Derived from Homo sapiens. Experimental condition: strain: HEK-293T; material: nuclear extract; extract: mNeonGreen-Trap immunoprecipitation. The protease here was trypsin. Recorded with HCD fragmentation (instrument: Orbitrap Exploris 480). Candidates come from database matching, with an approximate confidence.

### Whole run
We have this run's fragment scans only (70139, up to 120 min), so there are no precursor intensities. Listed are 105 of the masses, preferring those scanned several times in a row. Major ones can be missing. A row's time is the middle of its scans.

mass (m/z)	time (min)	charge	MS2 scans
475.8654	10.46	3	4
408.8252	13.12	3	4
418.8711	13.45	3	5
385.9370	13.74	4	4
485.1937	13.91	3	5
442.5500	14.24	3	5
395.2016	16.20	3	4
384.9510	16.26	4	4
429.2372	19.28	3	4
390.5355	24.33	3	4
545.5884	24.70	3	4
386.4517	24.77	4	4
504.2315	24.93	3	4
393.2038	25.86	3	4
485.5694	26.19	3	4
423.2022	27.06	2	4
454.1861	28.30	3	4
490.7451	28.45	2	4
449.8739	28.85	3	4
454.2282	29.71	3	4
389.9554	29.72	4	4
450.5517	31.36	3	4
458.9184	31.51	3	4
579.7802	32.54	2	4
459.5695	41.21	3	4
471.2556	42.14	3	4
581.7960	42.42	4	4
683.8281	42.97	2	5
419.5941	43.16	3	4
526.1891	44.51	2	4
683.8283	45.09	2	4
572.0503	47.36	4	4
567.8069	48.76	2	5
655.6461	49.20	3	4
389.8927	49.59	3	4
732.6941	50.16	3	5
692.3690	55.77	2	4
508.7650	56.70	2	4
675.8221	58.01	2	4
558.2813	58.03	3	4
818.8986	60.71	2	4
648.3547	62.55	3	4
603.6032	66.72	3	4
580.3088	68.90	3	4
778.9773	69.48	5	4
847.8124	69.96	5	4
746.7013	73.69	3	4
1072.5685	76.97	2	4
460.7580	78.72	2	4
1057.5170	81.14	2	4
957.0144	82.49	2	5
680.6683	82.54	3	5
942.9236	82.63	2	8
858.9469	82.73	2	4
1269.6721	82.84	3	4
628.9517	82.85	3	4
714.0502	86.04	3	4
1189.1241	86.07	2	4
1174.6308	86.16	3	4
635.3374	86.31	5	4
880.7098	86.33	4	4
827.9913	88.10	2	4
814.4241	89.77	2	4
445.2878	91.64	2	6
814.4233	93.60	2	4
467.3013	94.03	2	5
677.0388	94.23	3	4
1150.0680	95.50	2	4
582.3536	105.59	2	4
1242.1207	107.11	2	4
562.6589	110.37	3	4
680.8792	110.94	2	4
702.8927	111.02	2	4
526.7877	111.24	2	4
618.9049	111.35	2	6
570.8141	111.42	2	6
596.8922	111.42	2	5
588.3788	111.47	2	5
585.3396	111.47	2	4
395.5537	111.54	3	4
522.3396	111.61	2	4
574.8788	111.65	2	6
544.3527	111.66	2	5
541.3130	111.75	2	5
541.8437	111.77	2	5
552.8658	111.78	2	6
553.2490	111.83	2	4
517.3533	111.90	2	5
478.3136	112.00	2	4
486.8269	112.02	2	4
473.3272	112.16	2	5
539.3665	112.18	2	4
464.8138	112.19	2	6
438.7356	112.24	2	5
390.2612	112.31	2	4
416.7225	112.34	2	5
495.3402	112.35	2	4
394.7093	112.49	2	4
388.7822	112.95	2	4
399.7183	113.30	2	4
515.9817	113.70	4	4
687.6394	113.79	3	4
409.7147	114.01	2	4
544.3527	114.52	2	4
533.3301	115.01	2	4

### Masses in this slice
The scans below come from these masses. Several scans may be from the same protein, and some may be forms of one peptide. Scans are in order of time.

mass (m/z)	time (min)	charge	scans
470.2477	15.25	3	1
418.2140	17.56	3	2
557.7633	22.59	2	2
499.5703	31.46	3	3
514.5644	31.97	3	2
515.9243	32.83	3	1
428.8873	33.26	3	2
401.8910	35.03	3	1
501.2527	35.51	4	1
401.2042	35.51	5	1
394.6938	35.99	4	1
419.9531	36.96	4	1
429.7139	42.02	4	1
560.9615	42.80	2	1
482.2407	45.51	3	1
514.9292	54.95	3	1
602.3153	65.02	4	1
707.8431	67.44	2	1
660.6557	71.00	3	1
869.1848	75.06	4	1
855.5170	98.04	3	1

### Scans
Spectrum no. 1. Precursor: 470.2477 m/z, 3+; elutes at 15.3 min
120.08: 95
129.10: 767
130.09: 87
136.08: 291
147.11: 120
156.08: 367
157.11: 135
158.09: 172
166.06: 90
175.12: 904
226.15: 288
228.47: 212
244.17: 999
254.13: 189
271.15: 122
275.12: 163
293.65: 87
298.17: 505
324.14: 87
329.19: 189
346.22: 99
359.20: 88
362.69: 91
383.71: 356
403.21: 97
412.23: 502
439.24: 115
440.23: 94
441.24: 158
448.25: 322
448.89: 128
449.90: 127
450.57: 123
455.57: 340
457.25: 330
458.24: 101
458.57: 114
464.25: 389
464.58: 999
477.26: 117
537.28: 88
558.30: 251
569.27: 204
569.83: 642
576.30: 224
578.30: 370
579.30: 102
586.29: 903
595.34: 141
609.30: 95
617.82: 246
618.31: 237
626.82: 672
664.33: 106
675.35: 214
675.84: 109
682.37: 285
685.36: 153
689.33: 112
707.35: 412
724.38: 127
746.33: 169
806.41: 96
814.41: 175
Candidate: RTAQEVETYRR (very high, 99%)
Protein: Probable ATP-dependent RNA helicase DDX5 (DDX5, P17844)
Assigned peaks: 136.08 [immonium Y]; 157.11 [y1-H2O]; 158.09 [y1-NH3]; 175.12 [y1]; 293.65 [b5++]; 298.17 [y4++]; 329.19 [b3]; 362.69 [y5++]; 412.23 [y6++]; 439.24 [b4-H2O]; 440.23 [b4-NH3]; 457.25 [b4]; 464.25 [parent-H2O+++]; 464.58 [parent-NH3+++]; 477.26 [y3-NH3]; 558.30 [a5]; 569.27 [b5-NH3]; 576.30 [y9++]; 578.30 [y4-NH3]; 586.29 [b5]; 595.34 [y4]; 609.30 [b10-NH3++]; 617.82 [b10++]; 618.31 [y10-NH3++]; 626.82 [y10++]; 685.36 [b6]; 707.35 [y5-NH3]; 724.38 [y5]; 806.41 [y6-NH3]; 814.41 [b7]

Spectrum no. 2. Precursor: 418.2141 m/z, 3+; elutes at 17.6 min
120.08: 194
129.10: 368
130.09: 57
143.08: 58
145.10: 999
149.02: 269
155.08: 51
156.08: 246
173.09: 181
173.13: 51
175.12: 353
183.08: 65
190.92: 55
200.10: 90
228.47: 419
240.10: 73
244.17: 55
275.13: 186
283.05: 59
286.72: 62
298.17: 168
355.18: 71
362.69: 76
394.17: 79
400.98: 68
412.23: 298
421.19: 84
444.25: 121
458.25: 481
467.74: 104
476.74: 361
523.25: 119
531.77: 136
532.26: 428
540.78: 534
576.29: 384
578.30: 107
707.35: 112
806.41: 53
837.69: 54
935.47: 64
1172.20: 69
Relative to scan 1, this peptide measures about 156.10 Da lighter. Recurring here: scan 1's y1, y4++, y5++, y6++ and y9++. Moved by the same mass: scan 1's b3 to 173.09 (b2 here).
Candidate: TAQEVETYRR (very high, 99%)
Protein: Probable ATP-dependent RNA helicase DDX5 (DDX5, P17844)
Assigned peaks: 145.10 [a2]; 155.08 [b2-H2O]; 173.09 [b2]; 175.12 [y1]; 200.10 [int(AQ)]; 298.17 [y4++]; 362.69 [y5++]; 412.23 [y6++]; 467.74 [y7-H2O++]; 476.74 [y7++]; 531.77 [y8-H2O++]; 532.26 [y8-NH3++]; 540.78 [y8++]; 576.29 [y9++]; 578.30 [y4-NH3]; 707.35 [y5-NH3]; 806.41 [y6-NH3]; 935.47 [y7-NH3]

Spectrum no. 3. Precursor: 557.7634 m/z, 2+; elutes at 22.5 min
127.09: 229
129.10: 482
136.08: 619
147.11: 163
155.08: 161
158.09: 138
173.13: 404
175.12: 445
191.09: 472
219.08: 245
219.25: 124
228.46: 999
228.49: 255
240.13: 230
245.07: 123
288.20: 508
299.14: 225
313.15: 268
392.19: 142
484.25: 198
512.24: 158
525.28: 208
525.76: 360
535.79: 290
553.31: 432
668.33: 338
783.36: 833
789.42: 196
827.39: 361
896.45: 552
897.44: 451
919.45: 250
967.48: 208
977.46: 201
Candidate: M(ox)AIDDKYSR (very high, 99%)
Protein: U4/U6.U5 tri-snRNP-associated protein 1 (SART1, O43290)
Assigned peaks: 136.08 [immonium Y]; 155.08 [b2-CH4SO]; 158.09 [y1-NH3]; 175.12 [y1]; 191.09 [a2]; 219.08 [b2]; 392.19 [y6++]; 484.25 [y8++]; 525.76 [parent-CH4SO++]; 553.31 [y4]; 668.33 [y5]; 783.36 [y6]; 896.45 [y7]; 967.48 [y8]

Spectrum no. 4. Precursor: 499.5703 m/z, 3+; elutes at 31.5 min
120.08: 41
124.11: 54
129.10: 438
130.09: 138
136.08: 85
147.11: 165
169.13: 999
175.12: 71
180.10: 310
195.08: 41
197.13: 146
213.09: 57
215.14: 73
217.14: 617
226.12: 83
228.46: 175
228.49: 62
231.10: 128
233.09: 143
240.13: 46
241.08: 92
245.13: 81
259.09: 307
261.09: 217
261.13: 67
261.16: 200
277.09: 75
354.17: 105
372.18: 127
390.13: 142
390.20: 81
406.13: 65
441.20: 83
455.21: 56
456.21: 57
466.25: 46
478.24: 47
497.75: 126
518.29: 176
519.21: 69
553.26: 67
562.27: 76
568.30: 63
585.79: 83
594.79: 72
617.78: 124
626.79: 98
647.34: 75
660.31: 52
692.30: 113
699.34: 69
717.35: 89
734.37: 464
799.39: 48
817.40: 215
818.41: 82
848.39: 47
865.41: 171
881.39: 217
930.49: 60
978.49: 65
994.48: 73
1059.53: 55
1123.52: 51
Candidate: LMEEIM(ox)SEKENK (very high, 98%)
Protein: Probable ATP-dependent RNA helicase DDX5 (DDX5, P17844)
Assigned peaks: 129.10 [y1-H2O]; 130.09 [y1-NH3]; 147.11 [y1]; 217.14 [a2]; 245.13 [b2]; 261.16 [y2]; 372.18 [y3-H2O]; 390.13 [int(MEE)]; 390.20 [y3]; 441.20 [y7++]; 478.24 [parent-CH4SO+++]; 497.75 [y8++]; 518.29 [y4]; 519.21 [int(EEIM(ox))]; 553.26 [y9-H2O++]; 562.27 [y9++]; 594.79 [y10-CH4SO++]; 617.78 [y10-H2O++]; 626.79 [y10++]; 647.34 [y5]; 660.31 [y11-CH4SO++]; 692.30 [y11++]; 699.34 [b6-CH4SO]; 717.35 [y6-NH3]; 734.37 [y6]; 817.40 [y7-CH4SO]; 881.39 [y7]; 930.49 [y8-CH4SO]; 994.48 [y8]; 1059.53 [y9-CH4SO]; 1123.52 [y9]

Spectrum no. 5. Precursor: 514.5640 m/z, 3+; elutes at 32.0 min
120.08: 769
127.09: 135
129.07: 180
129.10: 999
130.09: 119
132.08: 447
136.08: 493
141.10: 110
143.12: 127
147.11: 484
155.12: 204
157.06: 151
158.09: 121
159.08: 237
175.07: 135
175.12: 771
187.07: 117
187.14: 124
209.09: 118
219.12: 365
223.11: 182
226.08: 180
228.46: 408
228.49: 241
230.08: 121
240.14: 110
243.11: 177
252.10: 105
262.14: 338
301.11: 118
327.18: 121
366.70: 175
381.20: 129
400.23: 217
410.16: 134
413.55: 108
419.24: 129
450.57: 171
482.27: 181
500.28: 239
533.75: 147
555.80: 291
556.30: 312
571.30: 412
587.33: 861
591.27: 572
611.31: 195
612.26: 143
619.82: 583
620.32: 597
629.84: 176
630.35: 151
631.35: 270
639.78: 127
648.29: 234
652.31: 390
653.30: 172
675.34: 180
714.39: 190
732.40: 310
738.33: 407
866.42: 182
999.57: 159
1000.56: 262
Candidate: M(ox)VNDAEKFAEEDK (very high, 99%)
Protein: Endoplasmic reticulum chaperone BiP (HSPA5, P11021)
Assigned peaks: 120.08 [immonium F]; 129.10 [y1-H2O]; 130.09 [y1-NH3]; 147.11 [y1]; 219.12 [a2]; 252.10 [y4-NH3++]; 262.14 [y2]; 301.11 [int(NDA)]; 533.75 [y9++]; 591.27 [y5]; 612.26 [b6-CH4SO]; 639.78 [y11-NH3++]; 648.29 [y11++]; 738.33 [y6]; 866.42 [y7]

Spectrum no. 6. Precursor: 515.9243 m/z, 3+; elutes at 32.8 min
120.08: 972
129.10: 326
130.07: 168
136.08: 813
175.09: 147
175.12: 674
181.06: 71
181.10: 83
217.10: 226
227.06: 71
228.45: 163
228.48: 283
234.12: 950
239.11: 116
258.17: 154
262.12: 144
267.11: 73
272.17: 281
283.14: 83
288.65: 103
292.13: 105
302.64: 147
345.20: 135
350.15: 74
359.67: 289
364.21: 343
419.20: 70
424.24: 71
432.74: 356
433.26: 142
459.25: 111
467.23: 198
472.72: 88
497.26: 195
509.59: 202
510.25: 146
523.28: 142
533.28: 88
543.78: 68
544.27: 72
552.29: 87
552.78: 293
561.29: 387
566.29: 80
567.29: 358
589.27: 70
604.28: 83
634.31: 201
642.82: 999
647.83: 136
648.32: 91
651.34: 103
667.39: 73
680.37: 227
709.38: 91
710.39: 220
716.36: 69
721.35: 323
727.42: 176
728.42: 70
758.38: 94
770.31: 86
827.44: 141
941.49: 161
Candidate: NFYQEHPDLARR (very high, 99%)
Protein: Probable ATP-dependent RNA helicase DDX5 (DDX5, P17844)
Assigned peaks: 120.08 [immonium F]; 136.08 [immonium Y]; 175.12 [y1]; 234.12 [a2]; 239.11 [int(EH-CO)]; 258.17 [y4++]; 262.12 [b2]; 267.11 [int(EH)]; 292.13 [int(YQ)]; 350.15 [int(HPD)]; 364.21 [y6++]; 432.74 [y7++]; 497.26 [y8++]; 510.25 [parent-NH3+++]; 552.29 [y9-H2O++]; 552.78 [y9-NH3++]; 561.29 [y9++]; 634.31 [y10-NH3++]; 642.82 [y10++]; 710.39 [y6-NH3]; 716.36 [y11++]; 727.42 [y6]

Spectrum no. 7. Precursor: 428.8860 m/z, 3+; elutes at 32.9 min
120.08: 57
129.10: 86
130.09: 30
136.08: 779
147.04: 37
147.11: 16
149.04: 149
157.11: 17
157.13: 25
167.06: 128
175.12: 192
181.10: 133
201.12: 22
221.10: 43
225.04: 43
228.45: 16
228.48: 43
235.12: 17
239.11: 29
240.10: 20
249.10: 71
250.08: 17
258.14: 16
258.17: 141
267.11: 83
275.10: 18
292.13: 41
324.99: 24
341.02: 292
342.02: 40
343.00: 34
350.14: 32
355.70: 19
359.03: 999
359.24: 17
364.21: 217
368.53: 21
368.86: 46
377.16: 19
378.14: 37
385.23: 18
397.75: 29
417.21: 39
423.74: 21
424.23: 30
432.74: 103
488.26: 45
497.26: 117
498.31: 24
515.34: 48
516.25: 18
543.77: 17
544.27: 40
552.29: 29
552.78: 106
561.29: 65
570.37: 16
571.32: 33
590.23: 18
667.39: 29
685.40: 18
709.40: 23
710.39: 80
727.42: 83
Compared with scan 6, this peptide measures about 261.11 Da lighter. Recurring here: scan 6's y1, y4++, y6, y6++, y7++, y8++ and y9++.
Candidate: YQEHPDLARR (very high, 99%)
Protein: Probable ATP-dependent RNA helicase DDX5 (DDX5, P17844)
Assigned peaks: 136.08 [immonium Y]; 157.11 [y1-H2O]; 175.12 [y1]; 235.12 [int(HP)]; 239.11 [int(EH-CO)]; 249.10 [int(EH-H2O)]; 258.17 [y4++]; 267.11 [int(EH)]; 275.10 [b2-NH3]; 292.13 [b2]; 350.14 [int(HPD)]; 355.70 [y6-NH3++]; 364.21 [y6++]; 385.23 [y3-NH3]; 423.74 [y7-H2O++]; 424.23 [y7-NH3++]; 432.74 [y7++]; 488.26 [y8-H2O++]; 497.26 [y8++]; 515.34 [y4]; 552.29 [y9-H2O++]; 552.78 [y9-NH3++]; 561.29 [y9++]; 709.40 [y6-H2O]; 710.39 [y6-NH3]; 727.42 [y6]

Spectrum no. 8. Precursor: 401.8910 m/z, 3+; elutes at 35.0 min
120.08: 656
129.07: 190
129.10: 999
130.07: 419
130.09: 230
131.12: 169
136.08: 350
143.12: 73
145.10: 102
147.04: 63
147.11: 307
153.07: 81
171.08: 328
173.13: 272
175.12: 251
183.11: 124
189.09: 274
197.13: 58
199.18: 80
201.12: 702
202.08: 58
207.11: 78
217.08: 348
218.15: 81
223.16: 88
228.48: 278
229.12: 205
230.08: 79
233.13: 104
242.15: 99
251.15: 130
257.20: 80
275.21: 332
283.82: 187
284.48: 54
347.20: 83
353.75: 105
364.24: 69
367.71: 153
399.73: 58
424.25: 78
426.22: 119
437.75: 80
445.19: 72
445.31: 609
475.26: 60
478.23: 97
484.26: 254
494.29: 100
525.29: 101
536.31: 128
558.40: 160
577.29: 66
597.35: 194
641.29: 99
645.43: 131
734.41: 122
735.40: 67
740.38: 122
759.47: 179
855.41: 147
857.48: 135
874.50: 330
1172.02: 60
Candidate: TDLDNSIGIKK (very high, 99%)
Protein: ESF1 homolog (ESF1, Q9H501)
Assigned peaks: 129.10 [y1-H2O]; 130.09 [y1-NH3]; 147.11 [y1]; 189.09 [a2]; 217.08 [b2]; 223.16 [y4++]; 257.20 [y2-H2O]; 275.21 [y2]; 437.75 [y8++]; 445.19 [b4]; 445.31 [y4]; 494.29 [y9++]; 558.40 [y5]; 645.43 [y6]; 759.47 [y7]; 857.48 [y8-NH3]; 874.50 [y8]
Probably mixed in: LQILHIHTAR, 3+, precursor 401.24. Ions: 175.12 [y1]; 242.15 [b2]; 347.20 [y3]; 484.26 [y4]; 597.35 [y5]; 734.41 [y6]

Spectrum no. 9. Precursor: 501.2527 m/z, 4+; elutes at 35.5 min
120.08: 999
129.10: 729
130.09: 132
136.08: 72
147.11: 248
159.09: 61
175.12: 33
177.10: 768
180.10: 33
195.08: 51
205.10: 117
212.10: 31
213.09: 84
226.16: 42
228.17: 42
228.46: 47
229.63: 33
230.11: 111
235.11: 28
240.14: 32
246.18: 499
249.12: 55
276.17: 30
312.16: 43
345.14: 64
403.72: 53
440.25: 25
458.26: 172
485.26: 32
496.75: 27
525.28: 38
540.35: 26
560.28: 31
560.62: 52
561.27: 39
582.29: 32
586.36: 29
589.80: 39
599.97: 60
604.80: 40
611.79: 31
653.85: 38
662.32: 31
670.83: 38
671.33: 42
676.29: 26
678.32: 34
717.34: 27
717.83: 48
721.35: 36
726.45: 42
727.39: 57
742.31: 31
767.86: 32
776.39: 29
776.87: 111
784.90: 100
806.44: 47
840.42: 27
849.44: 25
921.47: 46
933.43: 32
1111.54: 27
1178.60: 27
Candidate: GFTQDFKEKDGYKPDVK (very high, 99%)
Protein: U4/U6.U5 tri-snRNP-associated protein 1 (SART1, O43290)
Assigned peaks: 120.08 [immonium F]; 129.10 [y1-H2O]; 130.09 [y1-NH3]; 136.08 [immonium Y]; 147.11 [y1]; 177.10 [a2]; 205.10 [b2]; 212.10 [int(TQ-H2O)]; 213.09 [int(PD)]; 226.16 [int(KP)]; 228.17 [y2-H2O]; 229.63 [y4++]; 230.11 [int(TQ)]; 246.18 [y2]; 249.12 [int(FT)]; 276.17 [int(FK)]; 312.16 [int(PDV)]; 345.14 [int(TQD)]; 403.72 [y7++]; 440.25 [y4-H2O]; 458.26 [y4]; 485.26 [y12+++]; 496.75 [parent-H2O++++]; 525.28 [y9++]; 586.36 [y5]; 589.80 [y10++]; 599.97 [y15+++]; 653.85 [y11++]; 727.39 [y12++]; 776.39 [y13-NH3++]; 784.90 [y13++]; 806.44 [y7]; 840.42 [y14-NH3++]; 921.47 [y8]; 1178.60 [y10]

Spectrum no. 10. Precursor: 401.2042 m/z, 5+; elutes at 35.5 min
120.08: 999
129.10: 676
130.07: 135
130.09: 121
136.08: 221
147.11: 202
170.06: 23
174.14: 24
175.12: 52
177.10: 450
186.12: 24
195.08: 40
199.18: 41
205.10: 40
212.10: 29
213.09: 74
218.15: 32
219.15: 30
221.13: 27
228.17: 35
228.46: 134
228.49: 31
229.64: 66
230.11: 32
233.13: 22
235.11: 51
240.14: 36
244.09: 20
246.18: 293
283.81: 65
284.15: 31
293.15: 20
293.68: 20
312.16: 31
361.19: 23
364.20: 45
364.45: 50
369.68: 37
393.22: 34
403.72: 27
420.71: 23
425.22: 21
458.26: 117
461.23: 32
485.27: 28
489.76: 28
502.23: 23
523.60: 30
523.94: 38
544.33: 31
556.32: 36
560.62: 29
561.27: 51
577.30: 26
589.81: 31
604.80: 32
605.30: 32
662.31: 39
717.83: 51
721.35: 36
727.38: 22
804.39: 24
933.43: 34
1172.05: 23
The same neutral mass as scan 9, at another charge and at about the same time. Recurring here: scan 9's y1, y2, y4, y4++, y7++, y10++, y12++ and y12+++.
Candidate: GFTQDFKEKDGYKPDVK (very high, 99%)
Protein: U4/U6.U5 tri-snRNP-associated protein 1 (SART1, O43290)
Assigned peaks: 120.08 [immonium F]; 129.10 [y1-H2O]; 130.09 [y1-NH3]; 136.08 [immonium Y]; 147.11 [y1]; 177.10 [a2]; 205.10 [b2]; 212.10 [int(TQ-H2O)]; 213.09 [int(PD)]; 228.17 [y2-H2O]; 229.64 [y4++]; 230.11 [int(TQ)]; 244.09 [int(QD)]; 246.18 [y2]; 293.68 [y5++]; 312.16 [int(PDV)]; 403.72 [y7++]; 458.26 [y4]; 461.23 [y8++]; 485.27 [y12+++]; 523.60 [y13+++]; 523.94 [y13+++ isotope]; 589.81 [y10++]; 727.38 [y12++]

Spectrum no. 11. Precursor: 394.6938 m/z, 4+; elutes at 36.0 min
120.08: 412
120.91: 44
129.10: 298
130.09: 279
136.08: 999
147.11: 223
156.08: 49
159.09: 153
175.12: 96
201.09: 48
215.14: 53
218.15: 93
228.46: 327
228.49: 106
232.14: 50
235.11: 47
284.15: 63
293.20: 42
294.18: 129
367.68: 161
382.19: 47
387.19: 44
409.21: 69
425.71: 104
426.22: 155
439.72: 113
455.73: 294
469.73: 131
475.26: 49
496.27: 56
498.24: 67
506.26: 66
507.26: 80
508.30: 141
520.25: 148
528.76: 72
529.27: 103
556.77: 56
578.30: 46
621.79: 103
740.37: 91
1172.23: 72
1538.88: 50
Candidate: REEYRGFTQDFK (very high, 99%)
Protein: U4/U6.U5 tri-snRNP-associated protein 1 (SART1, O43290)
Assigned peaks: 120.08 [immonium F]; 129.10 [y1-H2O]; 130.09 [y1-NH3]; 136.08 [immonium Y]; 147.11 [y1]; 294.18 [y2]; 367.68 [b5++]; 387.19 [b6-H2O++]; 409.21 [y3]; 469.73 [b7++]; 520.25 [b8++]

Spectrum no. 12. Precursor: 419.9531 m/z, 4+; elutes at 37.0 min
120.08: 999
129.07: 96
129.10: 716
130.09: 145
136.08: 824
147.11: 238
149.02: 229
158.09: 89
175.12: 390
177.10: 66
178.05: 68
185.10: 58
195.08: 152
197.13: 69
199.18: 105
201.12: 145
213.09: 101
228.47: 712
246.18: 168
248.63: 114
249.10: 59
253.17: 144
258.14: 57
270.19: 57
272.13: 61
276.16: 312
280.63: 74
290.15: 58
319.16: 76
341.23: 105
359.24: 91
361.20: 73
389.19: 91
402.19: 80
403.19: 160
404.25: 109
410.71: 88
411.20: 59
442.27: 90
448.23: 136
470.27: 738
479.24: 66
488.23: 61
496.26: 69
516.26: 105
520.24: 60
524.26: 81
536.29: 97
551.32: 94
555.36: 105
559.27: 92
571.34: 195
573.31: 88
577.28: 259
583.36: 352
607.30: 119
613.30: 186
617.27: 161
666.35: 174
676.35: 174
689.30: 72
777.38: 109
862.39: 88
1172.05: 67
Candidate: EEYRGFTQDFKEK (high, 90%)
Protein: U4/U6.U5 tri-snRNP-associated protein 1 (SART1, O43290)
Assigned peaks: 120.08 [immonium F]; 129.10 [y1-H2O]; 130.09 [y1-NH3]; 136.08 [immonium Y]; 147.11 [y1]; 258.14 [y2-H2O]; 276.16 [y4++]; 280.63 [b4-H2O++]; 361.20 [int(RGF)]; 389.19 [y6-NH3++]; 404.25 [y3]; 520.24 [int(DFKE)]; 524.26 [int(YRGF)]; 551.32 [y4]; 617.27 [b5-H2O]; 666.35 [y5]; 777.38 [y6-NH3]

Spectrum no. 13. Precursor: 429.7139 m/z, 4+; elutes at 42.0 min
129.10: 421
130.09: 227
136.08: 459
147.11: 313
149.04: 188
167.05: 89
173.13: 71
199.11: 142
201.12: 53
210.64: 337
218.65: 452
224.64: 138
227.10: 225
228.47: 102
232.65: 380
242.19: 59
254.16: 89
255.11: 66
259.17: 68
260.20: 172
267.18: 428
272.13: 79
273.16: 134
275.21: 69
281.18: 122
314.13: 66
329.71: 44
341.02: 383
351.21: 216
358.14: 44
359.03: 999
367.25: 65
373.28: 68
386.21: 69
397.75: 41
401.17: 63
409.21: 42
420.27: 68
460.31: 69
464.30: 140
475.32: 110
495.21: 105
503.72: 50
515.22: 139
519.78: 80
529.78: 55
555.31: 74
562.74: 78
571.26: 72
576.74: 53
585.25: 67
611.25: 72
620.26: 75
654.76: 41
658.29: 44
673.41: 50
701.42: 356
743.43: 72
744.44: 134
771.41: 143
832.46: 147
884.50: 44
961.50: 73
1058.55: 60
Candidate: DRENYDRGYSSLLK (very high, 99%)
Protein: Probable ATP-dependent RNA helicase DDX5 (DDX5, P17844)
Assigned peaks: 129.10 [y1-H2O]; 130.09 [y1-NH3]; 136.08 [immonium Y]; 147.11 [y1]; 242.19 [y2-H2O]; 255.11 [b2-NH3]; 260.20 [y2]; 272.13 [b2]; 373.28 [y3]; 401.17 [b3]; 460.31 [y4]; 495.21 [b8-NH3++]; 503.72 [b8++]; 515.22 [b4]; 519.78 [y9++]; 576.74 [b9-NH3++]; 585.25 [b9++]; 620.26 [b10-NH3++]
Probably mixed in: LPRPPPPEMPESLKK, 4+, precursor 429.74. Ions: 275.21 [y2]; 367.25 [b3]; 464.30 [b4]; 475.32 [y4]; 701.42 [y6]; 832.46 [y7]; 961.50 [y8]; 1058.55 [y9]

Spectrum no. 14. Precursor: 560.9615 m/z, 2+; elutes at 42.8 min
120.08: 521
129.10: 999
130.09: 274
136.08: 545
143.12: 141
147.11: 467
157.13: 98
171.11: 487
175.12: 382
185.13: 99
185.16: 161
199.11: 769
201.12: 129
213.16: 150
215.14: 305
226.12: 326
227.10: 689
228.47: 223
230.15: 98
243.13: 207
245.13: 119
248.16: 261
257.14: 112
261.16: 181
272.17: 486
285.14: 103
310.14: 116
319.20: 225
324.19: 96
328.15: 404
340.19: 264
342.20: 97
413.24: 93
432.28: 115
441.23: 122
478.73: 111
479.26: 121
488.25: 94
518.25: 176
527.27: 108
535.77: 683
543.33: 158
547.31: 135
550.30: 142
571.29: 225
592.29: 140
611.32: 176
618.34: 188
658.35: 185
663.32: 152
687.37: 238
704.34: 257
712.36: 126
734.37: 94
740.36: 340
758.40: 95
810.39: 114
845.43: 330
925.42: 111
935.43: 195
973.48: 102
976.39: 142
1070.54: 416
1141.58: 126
Candidate: no reliable match
Several fragments fit a peptide of similar m/z: TPEIVAPQSAHAAFNK, 3+, precursor 560.96. Ions: 147.11 [y1]; 199.11 [b2]; 261.16 [y2]; 328.15 [b3]; 441.23 [b4]; 479.26 [y4]; 550.30 [y5]; 758.40 [y7]; 845.43 [y8]; 973.48 [y9]; 1070.54 [y10]; 1141.58 [y11]

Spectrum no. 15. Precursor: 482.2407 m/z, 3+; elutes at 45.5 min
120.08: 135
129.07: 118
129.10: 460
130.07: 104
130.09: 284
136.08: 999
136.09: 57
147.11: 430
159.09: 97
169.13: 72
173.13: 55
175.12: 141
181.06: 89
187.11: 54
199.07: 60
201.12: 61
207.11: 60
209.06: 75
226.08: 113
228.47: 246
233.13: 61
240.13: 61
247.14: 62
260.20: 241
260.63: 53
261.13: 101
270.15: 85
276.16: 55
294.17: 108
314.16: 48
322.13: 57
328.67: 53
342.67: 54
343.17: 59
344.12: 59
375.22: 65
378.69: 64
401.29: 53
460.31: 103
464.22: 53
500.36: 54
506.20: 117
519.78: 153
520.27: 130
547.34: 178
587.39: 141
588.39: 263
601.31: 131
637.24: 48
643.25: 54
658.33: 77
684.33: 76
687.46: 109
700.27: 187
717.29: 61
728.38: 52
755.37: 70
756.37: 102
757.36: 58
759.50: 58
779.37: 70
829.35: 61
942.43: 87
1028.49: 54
Against scan 13, the neutral mass is about 271.13 Da lighter. The peaks in common include that scan's y1, y2, y4 and y9++.
Candidate: ENYDRGYSSLLK (very high, 99%)
Protein: Probable ATP-dependent RNA helicase DDX5 (DDX5, P17844)
Assigned peaks: 129.10 [y1-H2O]; 130.09 [y1-NH3]; 136.08 [immonium Y]; 147.11 [y1]; 226.08 [b2-H2O]; 260.20 [y2]; 460.31 [y4]; 519.78 [y9++]; 547.34 [y5]; 601.31 [y10++]; 658.33 [y11++]; 717.29 [b6-H2O]

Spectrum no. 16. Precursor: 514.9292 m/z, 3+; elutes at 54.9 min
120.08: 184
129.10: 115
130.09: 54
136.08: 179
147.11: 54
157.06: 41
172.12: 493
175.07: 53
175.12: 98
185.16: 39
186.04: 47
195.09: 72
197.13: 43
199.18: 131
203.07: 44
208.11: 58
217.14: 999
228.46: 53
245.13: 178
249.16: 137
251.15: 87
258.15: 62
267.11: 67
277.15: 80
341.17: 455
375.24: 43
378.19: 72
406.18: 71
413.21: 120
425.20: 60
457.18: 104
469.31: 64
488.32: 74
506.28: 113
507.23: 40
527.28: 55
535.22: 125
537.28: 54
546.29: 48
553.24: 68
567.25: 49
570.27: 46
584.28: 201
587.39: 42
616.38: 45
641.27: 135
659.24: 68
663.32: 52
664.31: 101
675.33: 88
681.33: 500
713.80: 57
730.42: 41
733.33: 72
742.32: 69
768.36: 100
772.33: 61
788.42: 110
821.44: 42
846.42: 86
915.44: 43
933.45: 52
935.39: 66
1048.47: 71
Candidate: KGAIVFNATSEFCR (high, 90%)
Protein: U4/U6.U5 tri-snRNP-associated protein 1 (SART1, O43290)
Assigned peaks: 120.08 [b3-H2O++]; 175.12 [y1]; 425.20 [y3]; 469.31 [b5]; 616.38 [b6]; 641.27 [y5]; 730.42 [b7]; 742.32 [y6]

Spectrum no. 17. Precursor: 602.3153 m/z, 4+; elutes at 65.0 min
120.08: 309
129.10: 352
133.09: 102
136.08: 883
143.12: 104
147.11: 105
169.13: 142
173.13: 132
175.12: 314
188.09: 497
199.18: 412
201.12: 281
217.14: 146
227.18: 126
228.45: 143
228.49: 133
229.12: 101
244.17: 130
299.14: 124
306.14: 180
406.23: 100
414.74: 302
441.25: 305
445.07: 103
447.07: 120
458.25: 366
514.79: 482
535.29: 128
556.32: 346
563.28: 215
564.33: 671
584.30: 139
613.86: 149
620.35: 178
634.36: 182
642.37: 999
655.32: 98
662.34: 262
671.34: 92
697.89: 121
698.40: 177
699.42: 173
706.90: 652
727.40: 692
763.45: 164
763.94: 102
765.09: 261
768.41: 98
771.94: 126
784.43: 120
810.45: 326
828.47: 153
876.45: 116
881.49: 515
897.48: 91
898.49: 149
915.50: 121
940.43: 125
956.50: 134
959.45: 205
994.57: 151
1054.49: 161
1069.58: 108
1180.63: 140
Candidate: RAMFGVYDNIGILGNFEKHPK (high, 90%)
Protein: Large ribosomal subunit protein mL51 (MRPL51, Q4U2R6)
Assigned peaks: 120.08 [immonium F]; 129.10 [y1-H2O]; 136.08 [immonium Y]; 147.11 [y1]; 244.17 [y2]; 535.29 [y9++]; 563.28 [b5]; 620.35 [y11++]; 662.34 [b6]; 768.41 [y6-NH3]; 940.43 [b8]; 956.50 [y8]; 1054.49 [b9]; 1069.58 [y9]

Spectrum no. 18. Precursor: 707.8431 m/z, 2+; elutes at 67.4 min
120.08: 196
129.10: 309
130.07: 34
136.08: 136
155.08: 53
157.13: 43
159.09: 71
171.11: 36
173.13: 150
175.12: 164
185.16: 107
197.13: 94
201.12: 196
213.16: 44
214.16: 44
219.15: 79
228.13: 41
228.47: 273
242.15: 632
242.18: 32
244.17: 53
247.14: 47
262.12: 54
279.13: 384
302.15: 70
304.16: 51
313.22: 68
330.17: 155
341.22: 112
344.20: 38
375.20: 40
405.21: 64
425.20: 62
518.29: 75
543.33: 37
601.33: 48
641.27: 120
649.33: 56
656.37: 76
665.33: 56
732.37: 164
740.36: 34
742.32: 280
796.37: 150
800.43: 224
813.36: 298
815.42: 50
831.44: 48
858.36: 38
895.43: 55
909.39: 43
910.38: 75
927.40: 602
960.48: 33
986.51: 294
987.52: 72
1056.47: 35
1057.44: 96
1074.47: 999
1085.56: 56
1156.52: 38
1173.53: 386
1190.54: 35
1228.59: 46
Compared with scan 16, this peptide measures about 128.09 Da lighter. Recurring here: scan 16's y1, y3, y5 and y6. Moved by the same mass: that scan's b5 to 341.22 (b4 here).
Candidate: GAIVFNATSEFCR (very high, 99%)
Protein: U4/U6.U5 tri-snRNP-associated protein 1 (SART1, O43290)
Assigned peaks: 120.08 [immonium F]; 175.12 [y1]; 185.16 [int(IV-CO)]; 213.16 [int(IV)]; 214.16 [a3]; 219.15 [int(VF-CO)]; 242.15 [b3]; 247.14 [int(VF)]; 262.12 [int(FN)]; 313.22 [a4]; 341.22 [b4]; 425.20 [y3]; 641.27 [y5]; 742.32 [y6]; 813.36 [y7]; 909.39 [y8-H2O]; 910.38 [y8-NH3]; 927.40 [y8]; 1057.44 [y9-NH3]; 1074.47 [y9]; 1156.52 [y10-NH3]; 1173.53 [y10]
Probably mixed in: KLPGFPTQDDEVM(ox)MLTER, 3+, precursor 708.34. Ions: 304.16 [y2]; 405.21 [y3]; 518.29 [y4]; 543.33 [b5]; 649.33 [y5]; 796.37 [y6]; 895.43 [y7]; 1228.59 [b11]

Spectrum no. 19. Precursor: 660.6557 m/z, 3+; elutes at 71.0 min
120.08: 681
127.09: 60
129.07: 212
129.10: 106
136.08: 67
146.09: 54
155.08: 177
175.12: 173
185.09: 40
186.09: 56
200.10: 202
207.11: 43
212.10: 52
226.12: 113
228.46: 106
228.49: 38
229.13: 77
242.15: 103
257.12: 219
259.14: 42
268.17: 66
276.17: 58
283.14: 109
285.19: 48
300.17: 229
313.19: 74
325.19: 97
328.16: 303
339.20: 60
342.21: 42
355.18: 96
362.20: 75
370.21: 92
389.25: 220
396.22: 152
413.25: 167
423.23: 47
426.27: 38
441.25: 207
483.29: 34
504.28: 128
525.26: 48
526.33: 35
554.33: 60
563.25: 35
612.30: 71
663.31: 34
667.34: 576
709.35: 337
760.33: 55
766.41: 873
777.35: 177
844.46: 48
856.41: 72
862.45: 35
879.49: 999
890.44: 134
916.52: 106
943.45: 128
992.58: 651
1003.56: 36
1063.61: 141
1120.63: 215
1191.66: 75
Candidate: KSQDFGNLFSFPSYSQK (very high, 99%)
Protein: DNA topoisomerase 2-beta (TOP2B, Q02880)
Assigned peaks: 120.08 [immonium F]; 129.10 [y1-H2O]; 136.08 [immonium Y]; 355.18 [y6++]; 362.20 [y3]; 525.26 [y4]; 612.30 [y5]; 663.31 [b6]; 709.35 [y6]; 760.33 [b7-NH3]; 777.35 [b7]; 856.41 [y7]; 862.45 [a8]; 890.44 [b8]; 943.45 [y8]

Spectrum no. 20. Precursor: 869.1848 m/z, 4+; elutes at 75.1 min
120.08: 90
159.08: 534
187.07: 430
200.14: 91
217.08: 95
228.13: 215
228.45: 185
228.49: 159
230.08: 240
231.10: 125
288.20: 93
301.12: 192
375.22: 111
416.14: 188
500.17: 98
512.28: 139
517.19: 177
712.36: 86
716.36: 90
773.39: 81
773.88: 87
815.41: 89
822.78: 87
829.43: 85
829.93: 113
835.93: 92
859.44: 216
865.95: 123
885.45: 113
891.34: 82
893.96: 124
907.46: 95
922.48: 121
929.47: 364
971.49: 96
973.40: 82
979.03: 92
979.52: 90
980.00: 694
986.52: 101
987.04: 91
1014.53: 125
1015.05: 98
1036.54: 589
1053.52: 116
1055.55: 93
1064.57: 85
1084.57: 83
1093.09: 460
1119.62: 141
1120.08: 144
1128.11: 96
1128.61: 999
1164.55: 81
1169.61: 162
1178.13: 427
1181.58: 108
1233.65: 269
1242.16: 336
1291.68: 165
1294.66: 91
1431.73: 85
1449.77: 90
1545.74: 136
Candidate: unassigned

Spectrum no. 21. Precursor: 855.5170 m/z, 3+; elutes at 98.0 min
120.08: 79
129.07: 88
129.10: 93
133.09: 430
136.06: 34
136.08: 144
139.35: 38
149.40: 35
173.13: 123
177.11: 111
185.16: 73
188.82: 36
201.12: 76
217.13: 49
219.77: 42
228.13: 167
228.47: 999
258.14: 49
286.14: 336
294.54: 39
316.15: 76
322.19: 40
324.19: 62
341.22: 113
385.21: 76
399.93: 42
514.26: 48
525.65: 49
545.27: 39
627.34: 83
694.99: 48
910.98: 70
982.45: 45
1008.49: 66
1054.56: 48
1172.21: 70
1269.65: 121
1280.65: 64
Candidate: no confident match

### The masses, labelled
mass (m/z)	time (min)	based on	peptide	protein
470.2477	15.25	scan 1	RTAQEVETYRR	DDX5
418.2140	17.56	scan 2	TAQEVETYRR	DDX5
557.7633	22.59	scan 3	M(ox)AIDDKYSR	SART1
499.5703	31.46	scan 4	LMEEIM(ox)SEKENK	DDX5
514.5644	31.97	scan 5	M(ox)VNDAEKFAEEDK	HSPA5
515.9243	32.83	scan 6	NFYQEHPDLARR	DDX5
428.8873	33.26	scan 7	YQEHPDLARR	DDX5
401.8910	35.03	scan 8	TDLDNSIGIKK	ESF1
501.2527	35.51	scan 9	GFTQDFKEKDGYKPDVK	SART1
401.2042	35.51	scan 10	GFTQDFKEKDGYKPDVK	SART1
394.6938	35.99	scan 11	REEYRGFTQDFK	SART1
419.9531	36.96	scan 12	EEYRGFTQDFKEK	SART1
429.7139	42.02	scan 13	DRENYDRGYSSLLK	DDX5
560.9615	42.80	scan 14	unknown	-
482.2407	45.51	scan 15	ENYDRGYSSLLK	DDX5
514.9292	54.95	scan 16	KGAIVFNATSEFCR	SART1
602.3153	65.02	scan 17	RAMFGVYDNIGILGNFEKHPK	MRPL51
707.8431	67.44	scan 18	GAIVFNATSEFCR	SART1
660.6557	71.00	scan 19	KSQDFGNLFSFPSYSQK	TOP2B
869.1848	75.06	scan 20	unknown	-
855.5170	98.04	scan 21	unknown	-

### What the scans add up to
- Scans 1, 2, 4, 6, 7, 13 and 15: 7 peptides of Probable ATP-dependent RNA helicase DDX5 (DDX5, P17844). These scans cover residues 57-78, 332-343 and 510-523 of its 614 residues.
- Scans 3, 9, 10, 11, 12, 16 and 18: 6 peptides of U4/U6.U5 tri-snRNP-associated protein 1 (SART1, O43290). These scans cover residues 548-561 and 679-709 of its 800 residues.